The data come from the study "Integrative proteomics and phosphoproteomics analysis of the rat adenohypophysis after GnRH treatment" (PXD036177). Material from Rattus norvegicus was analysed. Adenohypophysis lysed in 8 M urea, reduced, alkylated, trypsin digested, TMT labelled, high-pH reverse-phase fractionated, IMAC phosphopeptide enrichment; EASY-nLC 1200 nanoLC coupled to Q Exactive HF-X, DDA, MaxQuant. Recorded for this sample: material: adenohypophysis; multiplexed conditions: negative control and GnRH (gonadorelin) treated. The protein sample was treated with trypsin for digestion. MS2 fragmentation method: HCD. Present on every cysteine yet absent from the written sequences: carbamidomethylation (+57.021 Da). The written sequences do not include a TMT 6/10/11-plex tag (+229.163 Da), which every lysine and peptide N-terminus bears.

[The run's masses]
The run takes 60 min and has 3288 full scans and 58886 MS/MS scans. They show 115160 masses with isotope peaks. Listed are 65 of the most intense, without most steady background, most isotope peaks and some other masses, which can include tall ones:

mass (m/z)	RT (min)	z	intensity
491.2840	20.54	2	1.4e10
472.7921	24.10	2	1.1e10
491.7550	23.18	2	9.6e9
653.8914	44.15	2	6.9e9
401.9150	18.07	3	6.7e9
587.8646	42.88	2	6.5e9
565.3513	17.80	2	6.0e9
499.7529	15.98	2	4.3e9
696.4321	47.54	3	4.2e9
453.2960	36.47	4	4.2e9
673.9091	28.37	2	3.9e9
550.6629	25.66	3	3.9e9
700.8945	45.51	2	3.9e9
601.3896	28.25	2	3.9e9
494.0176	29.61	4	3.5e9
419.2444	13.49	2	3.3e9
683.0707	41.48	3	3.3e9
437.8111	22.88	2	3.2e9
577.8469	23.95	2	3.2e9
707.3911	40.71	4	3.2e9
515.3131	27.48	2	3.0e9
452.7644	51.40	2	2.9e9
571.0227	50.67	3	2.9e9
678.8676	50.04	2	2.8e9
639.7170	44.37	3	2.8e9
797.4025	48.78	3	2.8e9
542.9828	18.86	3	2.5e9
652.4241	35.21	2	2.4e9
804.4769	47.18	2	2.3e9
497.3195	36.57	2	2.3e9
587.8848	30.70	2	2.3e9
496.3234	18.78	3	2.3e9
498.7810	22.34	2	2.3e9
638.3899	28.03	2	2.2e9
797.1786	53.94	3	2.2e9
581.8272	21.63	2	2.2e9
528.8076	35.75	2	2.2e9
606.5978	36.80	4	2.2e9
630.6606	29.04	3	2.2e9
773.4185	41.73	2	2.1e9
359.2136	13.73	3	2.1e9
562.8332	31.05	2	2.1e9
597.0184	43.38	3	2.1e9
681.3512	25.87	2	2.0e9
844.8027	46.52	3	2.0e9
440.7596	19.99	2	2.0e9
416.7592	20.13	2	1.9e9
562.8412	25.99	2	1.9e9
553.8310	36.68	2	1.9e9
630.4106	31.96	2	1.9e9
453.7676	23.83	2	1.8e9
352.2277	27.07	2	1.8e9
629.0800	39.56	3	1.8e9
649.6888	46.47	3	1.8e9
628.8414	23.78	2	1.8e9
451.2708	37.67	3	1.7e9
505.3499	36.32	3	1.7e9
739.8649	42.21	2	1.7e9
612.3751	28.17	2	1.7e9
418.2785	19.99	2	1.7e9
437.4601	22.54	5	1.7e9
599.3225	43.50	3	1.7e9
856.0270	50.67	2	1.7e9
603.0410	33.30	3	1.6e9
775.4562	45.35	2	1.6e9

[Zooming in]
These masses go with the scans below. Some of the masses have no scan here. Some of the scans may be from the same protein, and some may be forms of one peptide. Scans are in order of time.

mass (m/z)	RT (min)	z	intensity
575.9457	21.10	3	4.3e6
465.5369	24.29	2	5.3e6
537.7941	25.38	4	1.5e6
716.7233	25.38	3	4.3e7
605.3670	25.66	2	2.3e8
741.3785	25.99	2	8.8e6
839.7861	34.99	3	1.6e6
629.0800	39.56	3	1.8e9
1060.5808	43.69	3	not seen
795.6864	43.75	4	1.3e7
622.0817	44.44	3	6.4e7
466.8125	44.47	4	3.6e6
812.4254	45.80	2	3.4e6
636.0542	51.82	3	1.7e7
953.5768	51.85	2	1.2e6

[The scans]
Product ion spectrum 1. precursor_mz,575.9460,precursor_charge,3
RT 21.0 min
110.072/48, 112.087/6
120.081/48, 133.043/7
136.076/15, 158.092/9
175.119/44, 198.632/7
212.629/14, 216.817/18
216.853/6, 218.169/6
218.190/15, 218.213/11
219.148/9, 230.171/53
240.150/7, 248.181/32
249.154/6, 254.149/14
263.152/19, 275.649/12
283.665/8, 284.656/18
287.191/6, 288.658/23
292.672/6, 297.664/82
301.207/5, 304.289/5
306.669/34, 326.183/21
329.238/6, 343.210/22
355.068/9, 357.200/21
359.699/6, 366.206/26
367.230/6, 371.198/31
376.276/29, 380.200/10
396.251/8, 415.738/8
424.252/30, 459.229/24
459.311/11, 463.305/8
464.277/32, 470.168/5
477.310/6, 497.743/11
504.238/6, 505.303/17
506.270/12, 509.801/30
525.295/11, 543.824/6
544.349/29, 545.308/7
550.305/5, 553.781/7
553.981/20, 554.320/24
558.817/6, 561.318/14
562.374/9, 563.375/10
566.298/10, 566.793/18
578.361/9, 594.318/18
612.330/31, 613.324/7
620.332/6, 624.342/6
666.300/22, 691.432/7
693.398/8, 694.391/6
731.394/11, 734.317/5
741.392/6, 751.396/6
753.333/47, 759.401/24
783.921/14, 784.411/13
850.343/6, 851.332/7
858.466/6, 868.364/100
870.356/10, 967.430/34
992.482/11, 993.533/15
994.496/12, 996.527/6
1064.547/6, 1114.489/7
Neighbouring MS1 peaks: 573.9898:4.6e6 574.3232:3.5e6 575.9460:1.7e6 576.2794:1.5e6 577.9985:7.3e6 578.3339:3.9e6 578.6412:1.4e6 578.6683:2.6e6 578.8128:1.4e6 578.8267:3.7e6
Top candidate: GHTSFVN[Deamidated]SCYPAR, very strong
Annotation: 175.119 [y1], 343.210 [y3], 506.270 [y4], 666.300 [y5], 753.333 [y6], 868.364 [y7], 967.430 [y8], 1114.489 [y9], 287.191 [b1], 424.252 [b2], 212.629 [b2^2], 525.295 [b3], 263.152 [b3^2], 612.330 [b4], 306.669 [b4^2], 759.401 [b5], 380.200 [b5^2], 858.466 [b6], 158.092 [y1-NH3], 326.183 [y3-NH3], 850.343 [y7-H2O], 851.332 [y7-NH3], 254.149 [b3-H2O^2], 594.318 [b4-H2O], 297.664 [b4-H2O^2], 741.392 [b5-H2O], 371.198 [b5-H2O^2], 396.251 [a2], 110.072 [imm. H], 112.087 [imm. R-NH3], 120.081 [imm. F], 133.043 [imm. C(cam)], 136.076 [imm. Y], 230.171 [tag ion]

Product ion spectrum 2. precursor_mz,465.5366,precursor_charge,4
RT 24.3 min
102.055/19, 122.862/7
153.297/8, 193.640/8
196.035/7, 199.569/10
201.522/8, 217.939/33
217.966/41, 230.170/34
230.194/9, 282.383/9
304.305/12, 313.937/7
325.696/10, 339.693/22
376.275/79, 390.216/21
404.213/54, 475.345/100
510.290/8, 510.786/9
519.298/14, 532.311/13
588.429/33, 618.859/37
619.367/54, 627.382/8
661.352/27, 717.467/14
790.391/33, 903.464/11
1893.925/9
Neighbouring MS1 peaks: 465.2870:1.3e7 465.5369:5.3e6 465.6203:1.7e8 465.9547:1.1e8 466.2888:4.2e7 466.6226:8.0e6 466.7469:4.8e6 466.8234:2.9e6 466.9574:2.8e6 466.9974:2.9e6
Top candidate: no confident match

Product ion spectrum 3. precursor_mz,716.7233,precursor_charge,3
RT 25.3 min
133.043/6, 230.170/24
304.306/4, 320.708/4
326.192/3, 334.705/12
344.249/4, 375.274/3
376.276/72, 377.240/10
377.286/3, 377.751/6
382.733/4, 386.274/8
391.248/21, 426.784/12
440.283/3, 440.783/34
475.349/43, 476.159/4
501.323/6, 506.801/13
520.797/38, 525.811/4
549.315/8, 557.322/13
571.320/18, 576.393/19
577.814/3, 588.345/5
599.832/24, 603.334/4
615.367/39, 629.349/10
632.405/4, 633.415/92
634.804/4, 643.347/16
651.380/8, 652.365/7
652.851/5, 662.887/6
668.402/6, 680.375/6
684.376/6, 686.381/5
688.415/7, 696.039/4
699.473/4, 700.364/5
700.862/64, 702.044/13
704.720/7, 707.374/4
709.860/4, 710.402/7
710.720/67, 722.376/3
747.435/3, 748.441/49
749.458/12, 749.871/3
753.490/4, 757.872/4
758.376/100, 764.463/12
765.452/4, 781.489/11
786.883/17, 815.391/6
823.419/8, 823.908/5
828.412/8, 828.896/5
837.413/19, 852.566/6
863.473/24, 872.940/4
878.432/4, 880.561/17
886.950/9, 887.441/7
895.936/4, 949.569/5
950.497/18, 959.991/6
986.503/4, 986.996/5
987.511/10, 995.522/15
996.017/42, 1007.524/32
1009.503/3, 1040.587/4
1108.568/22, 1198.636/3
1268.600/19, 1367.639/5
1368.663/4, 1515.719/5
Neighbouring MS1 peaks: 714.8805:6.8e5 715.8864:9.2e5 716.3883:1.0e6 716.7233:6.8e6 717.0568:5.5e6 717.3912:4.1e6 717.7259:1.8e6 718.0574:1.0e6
Top candidate: RGPQLVCTGSDDGTVK, very strong
Annotation: 376.276 [y1], 475.349 [y2], 576.393 [y3], 633.415 [y4], 748.441 [y5], 863.473 [y6], 950.497 [y7], 1007.524 [y8], 1108.568 [y9], 1268.600 [y10], 634.804 [y10^2], 386.274 [b1], 668.402 [b4], 334.705 [b4^2], 781.489 [b5], 391.248 [b5^2], 880.561 [b6], 440.783 [b6^2], 1040.587 [b7], 520.797 [b7^2], 571.320 [b8^2], 599.832 [b9^2], 643.347 [b10^2], 700.862 [b11^2], 758.376 [b12^2], 786.883 [b13^2], 837.413 [b14^2], 886.950 [b15^2], 872.940 [y15-H2O^2], 651.380 [b4-NH3], 326.192 [b4-NH3^2], 764.463 [b5-NH3], 382.733 [b5-NH3^2], 749.871 [b12-NH3^2], 828.412 [b14-H2O^2], 828.896 [b14-NH3^2], 878.432 [b15-NH3^2], 753.490 [a5], 852.566 [a6], 710.720 [precursor-H2O^3], 133.043 [imm. C(cam)], 230.170 [tag ion]

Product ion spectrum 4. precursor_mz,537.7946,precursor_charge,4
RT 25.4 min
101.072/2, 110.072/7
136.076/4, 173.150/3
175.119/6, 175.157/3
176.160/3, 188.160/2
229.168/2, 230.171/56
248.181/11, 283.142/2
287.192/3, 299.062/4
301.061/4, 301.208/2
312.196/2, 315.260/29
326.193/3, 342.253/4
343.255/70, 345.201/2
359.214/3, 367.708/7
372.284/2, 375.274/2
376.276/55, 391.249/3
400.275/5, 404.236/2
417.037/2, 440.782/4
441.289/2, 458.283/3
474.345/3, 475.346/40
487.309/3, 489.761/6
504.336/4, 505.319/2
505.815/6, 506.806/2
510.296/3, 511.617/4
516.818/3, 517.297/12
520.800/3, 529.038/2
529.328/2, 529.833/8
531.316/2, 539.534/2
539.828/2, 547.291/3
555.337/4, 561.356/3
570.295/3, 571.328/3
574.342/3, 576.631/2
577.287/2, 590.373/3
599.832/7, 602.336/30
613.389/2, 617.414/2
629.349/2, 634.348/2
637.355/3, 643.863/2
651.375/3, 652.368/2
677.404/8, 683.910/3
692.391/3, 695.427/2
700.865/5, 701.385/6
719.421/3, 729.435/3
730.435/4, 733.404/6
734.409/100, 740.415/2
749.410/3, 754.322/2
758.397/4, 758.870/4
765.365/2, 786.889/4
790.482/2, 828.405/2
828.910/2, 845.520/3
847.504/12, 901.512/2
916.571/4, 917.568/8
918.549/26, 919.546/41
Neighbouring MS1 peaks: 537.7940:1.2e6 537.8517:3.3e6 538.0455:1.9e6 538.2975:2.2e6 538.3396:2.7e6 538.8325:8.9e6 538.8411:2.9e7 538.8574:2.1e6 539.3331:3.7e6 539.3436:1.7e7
The same neutral mass as scan 3, at another charge and at about the same time. The peaks in common include scan 3's b6^2, b7^2, b8^2, b9^2, b11^2, b13^2, y1 and y2.
Top candidate: RGPQLVCTGSDDGTVK, very strong
Annotation: 376.276 [y1], 475.346 [y2], 391.249 [b5^2], 440.782 [b6^2], 520.800 [b7^2], 571.328 [b8^2], 599.832 [b9^2], 700.865 [b11^2], 786.889 [b13^2], 730.435 [y5-H2O], 651.375 [b4-NH3], 326.193 [b4-NH3^2], 634.348 [b10-H2O^2], 828.405 [b14-H2O^2], 101.072 [imm. Q], 230.171 [tag ion], 828.910 [b14-H2O^2 13C]

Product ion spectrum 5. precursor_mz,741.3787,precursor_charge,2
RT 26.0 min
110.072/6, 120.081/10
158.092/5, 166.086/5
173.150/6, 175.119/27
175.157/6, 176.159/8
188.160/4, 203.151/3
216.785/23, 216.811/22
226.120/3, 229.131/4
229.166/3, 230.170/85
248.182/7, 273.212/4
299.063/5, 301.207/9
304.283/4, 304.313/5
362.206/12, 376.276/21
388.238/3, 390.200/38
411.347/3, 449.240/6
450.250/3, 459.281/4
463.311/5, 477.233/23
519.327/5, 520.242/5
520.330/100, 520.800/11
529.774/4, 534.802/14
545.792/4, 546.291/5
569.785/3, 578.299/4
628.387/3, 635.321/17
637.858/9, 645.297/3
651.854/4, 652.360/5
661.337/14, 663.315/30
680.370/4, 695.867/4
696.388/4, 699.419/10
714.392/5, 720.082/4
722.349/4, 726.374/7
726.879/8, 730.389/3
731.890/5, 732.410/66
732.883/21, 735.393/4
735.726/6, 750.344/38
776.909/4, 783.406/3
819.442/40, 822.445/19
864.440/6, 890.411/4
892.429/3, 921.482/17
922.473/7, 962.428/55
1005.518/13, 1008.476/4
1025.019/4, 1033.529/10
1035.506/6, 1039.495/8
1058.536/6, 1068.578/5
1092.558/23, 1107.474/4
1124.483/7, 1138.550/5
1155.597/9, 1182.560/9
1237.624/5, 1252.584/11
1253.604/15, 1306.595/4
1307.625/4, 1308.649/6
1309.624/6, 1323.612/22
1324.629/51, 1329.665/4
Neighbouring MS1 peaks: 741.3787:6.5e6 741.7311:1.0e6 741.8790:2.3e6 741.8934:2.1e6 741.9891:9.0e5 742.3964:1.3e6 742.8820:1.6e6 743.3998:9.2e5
Top candidate: CSWSPDGSK, very strong
Annotation: 376.276 [y1], 463.311 [y2], 520.330 [y3], 732.410 [y5], 819.442 [y6], 1005.518 [y7], 1092.558 [y8], 390.200 [b1], 477.233 [b2], 663.315 [b3], 750.344 [b4], 962.428 [b6], 714.392 [y5-H2O], 645.297 [b3-H2O], 362.206 [a1], 449.240 [a2], 635.321 [a3], 722.349 [a4], 230.170 [tag ion]
Probably co-isolated: ASASDGSSFVVAR (2+, m/z 741.89): 175.119 [y1], 388.238 [b2], 661.337 [b5], 822.445 [y8], 1039.495 [b9], 1237.624 [b11]

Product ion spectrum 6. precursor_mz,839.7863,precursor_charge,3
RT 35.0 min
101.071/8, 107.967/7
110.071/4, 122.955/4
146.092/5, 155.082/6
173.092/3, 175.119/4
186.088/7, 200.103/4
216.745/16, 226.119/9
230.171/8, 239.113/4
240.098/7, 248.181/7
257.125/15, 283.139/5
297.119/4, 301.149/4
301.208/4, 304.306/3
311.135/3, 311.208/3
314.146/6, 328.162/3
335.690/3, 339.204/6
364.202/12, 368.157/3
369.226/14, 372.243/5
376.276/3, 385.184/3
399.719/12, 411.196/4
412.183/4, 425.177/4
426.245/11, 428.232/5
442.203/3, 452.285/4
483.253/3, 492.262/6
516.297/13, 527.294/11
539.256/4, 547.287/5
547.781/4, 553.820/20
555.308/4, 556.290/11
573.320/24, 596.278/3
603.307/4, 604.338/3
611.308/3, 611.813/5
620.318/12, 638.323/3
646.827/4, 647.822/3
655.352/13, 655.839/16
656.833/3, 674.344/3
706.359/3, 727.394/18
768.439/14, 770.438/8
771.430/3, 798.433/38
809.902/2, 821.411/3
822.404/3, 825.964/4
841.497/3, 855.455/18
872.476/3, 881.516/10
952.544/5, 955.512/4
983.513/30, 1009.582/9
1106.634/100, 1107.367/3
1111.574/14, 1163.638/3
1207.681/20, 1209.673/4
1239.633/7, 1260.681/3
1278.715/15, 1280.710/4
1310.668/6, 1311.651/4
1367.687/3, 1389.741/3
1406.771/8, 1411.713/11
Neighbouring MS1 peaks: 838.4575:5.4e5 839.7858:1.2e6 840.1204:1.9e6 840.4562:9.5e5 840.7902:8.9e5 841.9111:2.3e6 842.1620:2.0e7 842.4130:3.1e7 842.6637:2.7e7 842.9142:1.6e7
Top candidate: AAGSGPGAGQQQATPGALLQTGPPR, very strong
Annotation: 175.119 [y1], 369.226 [y3], 426.245 [y4], 527.294 [y5], 655.352 [y6], 768.439 [y7], 881.516 [y8], 1009.582 [y10], 1106.634 [y11], 553.820 [y11^2], 1207.681 [y12], 604.338 [y12^2], 1278.715 [y13], 1406.771 [y14], 301.208 [b1], 372.243 [b2], 516.297 [b4], 573.320 [b5], 727.394 [b7], 798.433 [b8], 855.455 [b9], 983.513 [b10], 1111.574 [b11], 1239.633 [b12], 1310.668 [b13], 1411.713 [b14], 638.323 [y6-NH3], 1389.741 [y14-NH3], 555.308 [b5-H2O], 770.438 [a8], 955.512 [a10], 155.082 [GP internal], 173.092 [AT internal], 186.088 [GQ internal], 200.103 [QA internal], 226.119 [PGA internal], 257.125 [QQ internal], 283.139 [GPGA internal], 301.149 [QAT internal], 314.146 [GQQ internal], 328.162 [QQA internal], 339.204 [PGAL internal], 385.184 [QQQ internal], 411.196 [PGAGQ internal], 442.203 [GQQQ internal], 452.285 [PGALL internal], 539.256 [PGAGQQ internal], 101.071 [imm. Q], 230.171 [tag ion]

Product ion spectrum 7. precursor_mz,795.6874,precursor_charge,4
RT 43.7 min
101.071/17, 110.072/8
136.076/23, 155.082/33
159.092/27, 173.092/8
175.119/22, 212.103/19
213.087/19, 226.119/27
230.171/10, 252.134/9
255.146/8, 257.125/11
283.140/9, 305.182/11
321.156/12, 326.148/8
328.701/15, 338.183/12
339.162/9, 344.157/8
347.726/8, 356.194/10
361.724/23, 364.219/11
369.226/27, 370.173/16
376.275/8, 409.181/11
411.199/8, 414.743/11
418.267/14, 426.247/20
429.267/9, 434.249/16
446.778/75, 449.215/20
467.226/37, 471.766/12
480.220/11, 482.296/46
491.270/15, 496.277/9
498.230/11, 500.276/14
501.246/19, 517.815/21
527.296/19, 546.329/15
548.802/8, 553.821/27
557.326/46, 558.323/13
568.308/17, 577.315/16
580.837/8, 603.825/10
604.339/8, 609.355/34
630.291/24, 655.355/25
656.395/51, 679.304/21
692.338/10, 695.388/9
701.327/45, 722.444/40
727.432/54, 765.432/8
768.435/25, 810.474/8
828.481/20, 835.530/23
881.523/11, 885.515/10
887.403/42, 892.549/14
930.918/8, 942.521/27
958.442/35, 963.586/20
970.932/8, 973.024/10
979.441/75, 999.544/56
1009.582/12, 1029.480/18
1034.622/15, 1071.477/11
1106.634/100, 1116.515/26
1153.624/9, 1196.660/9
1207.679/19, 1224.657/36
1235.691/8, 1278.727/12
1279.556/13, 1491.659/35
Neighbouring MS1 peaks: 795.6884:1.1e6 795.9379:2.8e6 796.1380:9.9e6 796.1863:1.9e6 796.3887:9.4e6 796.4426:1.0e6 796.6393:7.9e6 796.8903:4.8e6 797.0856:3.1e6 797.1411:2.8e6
Compared with scan 6, this peptide measures about 662.38 Da heavier. Recurring here: that scan's y7, y8, y10, y11, y11^2, y12, y12^2 and y13. Shifted by that mass: that scan's b1 to 963.586 (b7 here), b2 to 1034.622 (b8 here), b5 to 1235.691 (b11 here).
Top candidate: HELLLGAAGSGPGAGQQQATPGALLQTGPPR, very strong
Annotation: 175.119 [y1], 369.226 [y3], 426.247 [y4], 527.296 [y5], 655.355 [y6], 768.435 [y7], 881.523 [y8], 1009.582 [y10], 1106.634 [y11], 553.821 [y11^2], 1207.679 [y12], 604.339 [y12^2], 1278.727 [y13], 973.024 [y20^2], 496.277 [b2], 609.355 [b3], 305.182 [b3^2], 722.444 [b4], 361.724 [b4^2], 835.530 [b5], 418.267 [b5^2], 892.549 [b6], 446.778 [b6^2], 963.586 [b7], 482.296 [b7^2], 1034.622 [b8], 517.815 [b8^2], 546.329 [b9^2], 1235.691 [b11], 695.388 [b13^2], 255.146 [y2-NH3], 580.837 [b10-H2O^2], 212.103 [GPG internal], 226.119 [PGA internal], 252.134 [GPP internal], 257.125 [AGQ internal], 283.140 [GPGA internal], 411.199 [PGAGQ internal], 101.071 [imm. Q], 110.072 [imm. H], 230.171 [tag ion]

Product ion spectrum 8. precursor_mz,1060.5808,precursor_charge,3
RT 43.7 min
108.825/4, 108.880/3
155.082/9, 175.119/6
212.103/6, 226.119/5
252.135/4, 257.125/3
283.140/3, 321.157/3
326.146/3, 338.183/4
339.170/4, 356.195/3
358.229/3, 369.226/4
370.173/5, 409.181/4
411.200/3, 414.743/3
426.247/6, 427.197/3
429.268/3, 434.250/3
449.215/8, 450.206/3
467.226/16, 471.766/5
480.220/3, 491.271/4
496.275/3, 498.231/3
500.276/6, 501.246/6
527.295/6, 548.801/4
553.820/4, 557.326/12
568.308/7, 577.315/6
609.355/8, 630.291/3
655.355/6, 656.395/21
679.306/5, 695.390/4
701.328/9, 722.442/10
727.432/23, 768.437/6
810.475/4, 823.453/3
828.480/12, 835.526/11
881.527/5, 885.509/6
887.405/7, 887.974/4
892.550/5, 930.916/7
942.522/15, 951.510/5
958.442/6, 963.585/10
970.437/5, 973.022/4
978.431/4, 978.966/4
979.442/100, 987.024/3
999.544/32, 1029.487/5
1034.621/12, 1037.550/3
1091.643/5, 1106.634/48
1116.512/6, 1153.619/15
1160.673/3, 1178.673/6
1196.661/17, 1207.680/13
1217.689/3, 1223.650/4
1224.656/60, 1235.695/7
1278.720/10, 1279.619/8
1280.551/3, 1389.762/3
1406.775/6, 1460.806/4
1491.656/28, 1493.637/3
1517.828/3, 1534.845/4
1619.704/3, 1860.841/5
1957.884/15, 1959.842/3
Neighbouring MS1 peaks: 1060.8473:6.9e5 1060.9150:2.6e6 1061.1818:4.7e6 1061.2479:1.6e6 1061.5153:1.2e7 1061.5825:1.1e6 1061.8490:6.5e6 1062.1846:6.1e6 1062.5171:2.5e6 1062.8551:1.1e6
Same neutral mass as scan 7, at another charge and at about the same time. The peaks in common include scan 7's y6, y7, y8, y11, y11^2, y12, y13 and y20^2.
Top candidate: HELLLGAAGSGPGAGQQQATPGALLQTGPPR, very strong
Annotation: 175.119 [y1], 369.226 [y3], 426.247 [y4], 527.295 [y5], 655.355 [y6], 768.437 [y7], 881.527 [y8], 1106.634 [y11], 553.820 [y11^2], 1207.680 [y12], 1278.720 [y13], 1406.775 [y14], 1534.845 [y15], 973.022 [y20^2], 496.275 [b2], 609.355 [b3], 722.442 [b4], 835.526 [b5], 892.550 [b6], 963.585 [b7], 1034.621 [b8], 1091.643 [b9], 1178.673 [b10], 1235.695 [b11], 1389.762 [b13], 695.390 [b13^2], 1460.806 [b14], 1517.828 [b15], 823.453 [b16^2], 951.510 [b18^2], 987.024 [b19^2], 1037.550 [b20^2], 1160.673 [b10-H2O], 1217.689 [b11-H2O], 212.103 [GPG internal], 226.119 [PGA internal], 252.135 [GPP internal], 257.125 [AGQ internal], 283.140 [GPGA internal], 411.200 [PGAGQ internal]

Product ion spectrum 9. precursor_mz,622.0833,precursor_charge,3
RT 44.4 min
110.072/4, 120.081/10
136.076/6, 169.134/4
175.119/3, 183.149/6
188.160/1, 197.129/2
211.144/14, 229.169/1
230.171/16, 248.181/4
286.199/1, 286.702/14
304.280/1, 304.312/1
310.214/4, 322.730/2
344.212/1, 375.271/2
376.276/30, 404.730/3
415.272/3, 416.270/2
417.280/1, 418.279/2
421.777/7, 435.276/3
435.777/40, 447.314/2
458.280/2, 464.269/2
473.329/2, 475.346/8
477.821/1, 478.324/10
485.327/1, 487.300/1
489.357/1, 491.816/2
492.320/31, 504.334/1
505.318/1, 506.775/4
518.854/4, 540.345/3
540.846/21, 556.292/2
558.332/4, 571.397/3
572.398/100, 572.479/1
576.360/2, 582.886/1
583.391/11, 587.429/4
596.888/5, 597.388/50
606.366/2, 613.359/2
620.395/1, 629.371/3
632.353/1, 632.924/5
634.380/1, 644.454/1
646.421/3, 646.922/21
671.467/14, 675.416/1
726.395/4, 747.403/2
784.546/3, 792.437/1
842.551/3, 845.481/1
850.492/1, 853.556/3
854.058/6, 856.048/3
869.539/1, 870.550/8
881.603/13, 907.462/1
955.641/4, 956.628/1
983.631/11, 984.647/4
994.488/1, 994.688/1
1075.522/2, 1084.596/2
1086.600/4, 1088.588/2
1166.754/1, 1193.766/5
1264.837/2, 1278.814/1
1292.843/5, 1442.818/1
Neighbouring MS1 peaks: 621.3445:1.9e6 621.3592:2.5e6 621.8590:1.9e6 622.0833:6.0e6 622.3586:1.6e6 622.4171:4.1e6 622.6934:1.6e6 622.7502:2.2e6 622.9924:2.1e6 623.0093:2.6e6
Top candidate: KGPELPLVPVK, very strong
Annotation: 376.276 [y1], 475.346 [y2], 572.398 [y3], 286.702 [y3^2], 671.467 [y4], 784.546 [y5], 881.603 [y6], 994.688 [y7], 587.429 [b1], 644.454 [b2], 322.730 [b2^2], 870.550 [b4], 435.777 [b4^2], 983.631 [b5], 492.320 [b5^2], 540.846 [b6^2], 1193.766 [b7], 597.388 [b7^2], 1292.843 [b8], 646.922 [b8^2], 842.551 [a4], 955.641 [a5], 1264.837 [a8], 169.134 [VP-CO internal], 183.149 [LP-CO internal], 197.129 [VP internal], 211.144 [LP internal], 310.214 [PLV internal], 230.171 [tag ion]

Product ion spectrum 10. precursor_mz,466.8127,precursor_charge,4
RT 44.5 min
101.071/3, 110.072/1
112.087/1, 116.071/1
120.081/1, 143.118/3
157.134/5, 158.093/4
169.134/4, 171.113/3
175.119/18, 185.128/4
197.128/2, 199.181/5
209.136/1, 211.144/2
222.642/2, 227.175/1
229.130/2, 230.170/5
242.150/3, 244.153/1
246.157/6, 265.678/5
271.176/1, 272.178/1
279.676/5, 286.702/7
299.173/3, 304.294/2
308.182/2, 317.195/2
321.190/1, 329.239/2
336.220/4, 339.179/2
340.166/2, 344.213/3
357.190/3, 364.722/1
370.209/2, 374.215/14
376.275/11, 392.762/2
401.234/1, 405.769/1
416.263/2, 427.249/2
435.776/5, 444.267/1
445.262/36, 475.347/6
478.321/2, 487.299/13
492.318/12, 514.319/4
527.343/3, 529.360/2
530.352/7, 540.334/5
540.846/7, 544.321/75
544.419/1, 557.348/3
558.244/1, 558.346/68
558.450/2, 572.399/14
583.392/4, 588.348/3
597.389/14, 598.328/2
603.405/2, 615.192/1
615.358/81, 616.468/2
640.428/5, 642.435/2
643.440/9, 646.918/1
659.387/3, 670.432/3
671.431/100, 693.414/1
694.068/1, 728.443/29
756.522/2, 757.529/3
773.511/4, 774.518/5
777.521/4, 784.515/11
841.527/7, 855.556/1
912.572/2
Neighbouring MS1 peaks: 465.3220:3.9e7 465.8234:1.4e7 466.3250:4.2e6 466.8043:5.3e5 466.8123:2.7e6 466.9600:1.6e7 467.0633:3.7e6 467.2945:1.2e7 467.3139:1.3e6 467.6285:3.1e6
Same neutral mass as scan 9, in a different charge state and at about the same time. Shared peaks include scan 9's b5^2, b6^2, b7^2, b8^2, y1, y2, y3 and y3^2.
Top candidate: KGPELPLVPVK, strong
Annotation: 376.275 [y1], 475.347 [y2], 572.399 [y3], 286.702 [y3^2], 435.776 [b4^2], 492.318 [b5^2], 540.846 [b6^2], 597.389 [b7^2], 646.918 [b8^2], 230.170 [tag ion]
Probably co-isolated: SPILVATAVAAR (3+, m/z 466.63): 175.119 [y1], 246.157 [y2], 317.195 [y3], 416.263 [y4], 487.299 [y5], 527.343 [b3], 588.348 [y6], 640.428 [b4], 659.387 [y7]

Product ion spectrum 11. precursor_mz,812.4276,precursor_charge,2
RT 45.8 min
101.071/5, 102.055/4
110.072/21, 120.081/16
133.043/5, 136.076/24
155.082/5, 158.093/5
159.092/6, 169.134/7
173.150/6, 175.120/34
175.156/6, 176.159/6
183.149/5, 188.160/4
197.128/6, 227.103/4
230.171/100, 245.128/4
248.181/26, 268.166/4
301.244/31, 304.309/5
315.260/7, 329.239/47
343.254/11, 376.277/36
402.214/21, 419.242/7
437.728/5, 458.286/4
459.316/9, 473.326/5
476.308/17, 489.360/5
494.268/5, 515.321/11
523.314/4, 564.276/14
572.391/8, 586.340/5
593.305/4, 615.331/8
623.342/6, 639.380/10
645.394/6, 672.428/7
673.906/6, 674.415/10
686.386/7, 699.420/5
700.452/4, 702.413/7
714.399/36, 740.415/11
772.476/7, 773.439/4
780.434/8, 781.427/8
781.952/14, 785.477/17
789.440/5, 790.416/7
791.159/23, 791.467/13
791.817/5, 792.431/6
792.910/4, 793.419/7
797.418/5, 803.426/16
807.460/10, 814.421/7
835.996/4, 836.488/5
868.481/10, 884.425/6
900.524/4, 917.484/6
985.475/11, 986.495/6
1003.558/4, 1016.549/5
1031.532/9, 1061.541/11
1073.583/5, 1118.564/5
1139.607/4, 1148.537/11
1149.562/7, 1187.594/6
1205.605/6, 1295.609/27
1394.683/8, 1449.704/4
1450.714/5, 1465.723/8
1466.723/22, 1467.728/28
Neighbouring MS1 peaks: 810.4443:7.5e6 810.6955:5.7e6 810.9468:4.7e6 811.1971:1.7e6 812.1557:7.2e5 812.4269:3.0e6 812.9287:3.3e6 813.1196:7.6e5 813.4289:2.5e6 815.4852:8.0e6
Top candidate: VFYTAGYSSPFR, very strong
Annotation: 175.120 [y1], 419.242 [y3], 593.305 [y5], 884.425 [y8], 985.475 [y9], 1148.537 [y10], 1295.609 [y11], 329.239 [b1], 476.308 [b2], 639.380 [b3], 740.415 [b4], 868.481 [b6], 1031.532 [b7], 1118.564 [b8], 1205.605 [b9], 158.093 [y1-NH3], 402.214 [y3-NH3], 1187.594 [b9-H2O], 301.244 [a1], 803.426 [precursor-H2O^2], 120.081 [imm. F], 136.076 [imm. Y], 230.171 [tag ion]

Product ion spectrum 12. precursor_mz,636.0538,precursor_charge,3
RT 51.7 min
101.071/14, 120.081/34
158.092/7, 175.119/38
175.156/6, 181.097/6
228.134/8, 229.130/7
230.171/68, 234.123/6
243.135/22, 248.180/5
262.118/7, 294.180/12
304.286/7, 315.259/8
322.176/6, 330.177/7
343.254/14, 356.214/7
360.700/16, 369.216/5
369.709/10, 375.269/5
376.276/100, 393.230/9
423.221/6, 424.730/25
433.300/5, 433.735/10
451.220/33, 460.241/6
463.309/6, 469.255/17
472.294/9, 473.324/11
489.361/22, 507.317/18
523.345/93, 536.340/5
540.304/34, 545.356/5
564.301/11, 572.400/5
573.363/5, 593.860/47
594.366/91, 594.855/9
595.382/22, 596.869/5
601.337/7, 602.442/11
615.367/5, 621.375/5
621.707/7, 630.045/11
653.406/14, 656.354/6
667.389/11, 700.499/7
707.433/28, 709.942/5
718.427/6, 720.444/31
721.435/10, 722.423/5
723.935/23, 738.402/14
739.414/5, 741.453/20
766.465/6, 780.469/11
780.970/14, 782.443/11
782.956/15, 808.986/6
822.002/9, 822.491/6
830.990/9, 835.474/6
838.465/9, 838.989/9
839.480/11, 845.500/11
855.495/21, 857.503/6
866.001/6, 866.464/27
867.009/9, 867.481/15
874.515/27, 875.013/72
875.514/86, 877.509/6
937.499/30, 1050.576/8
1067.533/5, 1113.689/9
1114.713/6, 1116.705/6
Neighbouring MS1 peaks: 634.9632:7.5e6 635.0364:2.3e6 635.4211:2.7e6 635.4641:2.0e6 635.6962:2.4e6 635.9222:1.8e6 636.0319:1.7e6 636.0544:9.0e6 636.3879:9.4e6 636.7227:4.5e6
Top candidate: IEEIKDFLLTAR, very strong
Annotation: 175.119 [y1], 573.363 [y5], 720.444 [y6], 835.474 [y7], 596.869 [y8^2], 653.406 [y9^2], 782.443 [y11^2], 343.254 [b1], 472.294 [b2], 601.337 [b3], 536.340 [b5^2], 593.860 [b6^2], 667.389 [b7^2], 723.935 [b8^2], 780.469 [b9^2], 830.990 [b10^2], 158.092 [y1-NH3], 229.130 [y2-NH3], 330.177 [y3-NH3], 822.002 [b10-H2O^2], 822.491 [b10-NH3^2], 857.503 [b11-H2O^2], 315.259 [a1], 630.045 [precursor-H2O^3], 120.081 [imm. F], 230.171 [tag ion], 780.970 [b9^2 13C]

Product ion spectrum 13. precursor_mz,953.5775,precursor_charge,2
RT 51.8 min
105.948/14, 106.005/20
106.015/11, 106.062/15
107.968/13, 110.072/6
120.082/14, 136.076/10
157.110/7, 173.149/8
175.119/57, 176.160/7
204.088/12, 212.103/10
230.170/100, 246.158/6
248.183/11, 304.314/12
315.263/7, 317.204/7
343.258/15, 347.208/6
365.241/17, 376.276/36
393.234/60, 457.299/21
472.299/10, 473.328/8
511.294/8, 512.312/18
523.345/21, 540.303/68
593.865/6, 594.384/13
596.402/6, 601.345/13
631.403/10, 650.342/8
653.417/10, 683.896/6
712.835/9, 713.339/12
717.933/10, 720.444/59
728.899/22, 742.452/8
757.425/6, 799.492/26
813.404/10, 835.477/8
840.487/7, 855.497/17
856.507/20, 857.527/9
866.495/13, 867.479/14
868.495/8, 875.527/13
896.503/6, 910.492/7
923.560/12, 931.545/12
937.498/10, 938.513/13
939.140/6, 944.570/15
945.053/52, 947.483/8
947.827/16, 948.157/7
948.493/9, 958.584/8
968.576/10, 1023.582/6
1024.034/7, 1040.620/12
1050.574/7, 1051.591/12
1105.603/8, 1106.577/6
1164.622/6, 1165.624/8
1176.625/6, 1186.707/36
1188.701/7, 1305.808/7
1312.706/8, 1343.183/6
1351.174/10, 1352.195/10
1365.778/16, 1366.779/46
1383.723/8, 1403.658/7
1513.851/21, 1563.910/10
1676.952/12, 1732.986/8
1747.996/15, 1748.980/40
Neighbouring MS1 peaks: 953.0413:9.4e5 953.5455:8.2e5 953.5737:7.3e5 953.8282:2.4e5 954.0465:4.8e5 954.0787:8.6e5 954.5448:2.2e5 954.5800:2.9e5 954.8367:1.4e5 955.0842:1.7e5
Same neutral mass as scan 12, at another charge and at about the same time. Recurring here: that scan's b1, b2, b3, b6^2, y1, y6, y7 and y9^2.
Top candidate: IEEIKDFLLTAR, very strong
Annotation: 175.119 [y1], 246.158 [y2], 347.208 [y3], 720.444 [y6], 835.477 [y7], 1305.808 [y9], 653.417 [y9^2], 717.933 [y10^2], 1563.910 [y11], 343.258 [b1], 472.299 [b2], 601.345 [b3], 1186.707 [b6], 593.865 [b6^2], 157.110 [y1-H2O], 857.527 [b11-H2O^2], 315.263 [a1], 944.570 [precursor-H2O^2], 945.053 [precursor-NH3^2], 120.082 [imm. F], 230.170 [tag ion]

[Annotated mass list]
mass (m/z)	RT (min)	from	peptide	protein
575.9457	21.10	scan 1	GHTSFVN[Deamidated]SCYPAR	Snrnp40
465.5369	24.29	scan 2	unknown	-
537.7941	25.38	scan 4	RGPQLVCTGSDDGTVK	Snrnp40
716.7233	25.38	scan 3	RGPQLVCTGSDDGTVK	Snrnp40
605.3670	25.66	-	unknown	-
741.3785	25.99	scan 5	CSWSPDGSK	Snrnp40
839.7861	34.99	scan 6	AAGSGPGAGQQQATPGALLQTGPPR	Snrnp40
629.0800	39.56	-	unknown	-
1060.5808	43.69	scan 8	HELLLGAAGSGPGAGQQQATPGALLQTGPPR	Snrnp40
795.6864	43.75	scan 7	HELLLGAAGSGPGAGQQQATPGALLQTGPPR	Snrnp40
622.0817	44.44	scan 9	KGPELPLVPVK	Snrnp40
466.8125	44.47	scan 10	KGPELPLVPVK	Snrnp40
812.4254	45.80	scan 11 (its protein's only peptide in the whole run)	VFYTAGYSSPFR	Hebp2 (rests on one peptide)
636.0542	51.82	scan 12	IEEIKDFLLTAR	Rpl38
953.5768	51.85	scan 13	IEEIKDFLLTAR	Rpl38

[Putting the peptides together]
- Scans 1, 3, 4, 5, 6, 7, 8, 9 and 10: 6 peptides of U5 small nuclear ribonucleoprotein 40 kDa protein (Snrnp40, D4A944). These scans cover residues 50-60, 64-94, 192-220 and 334-342 of its 400 residues.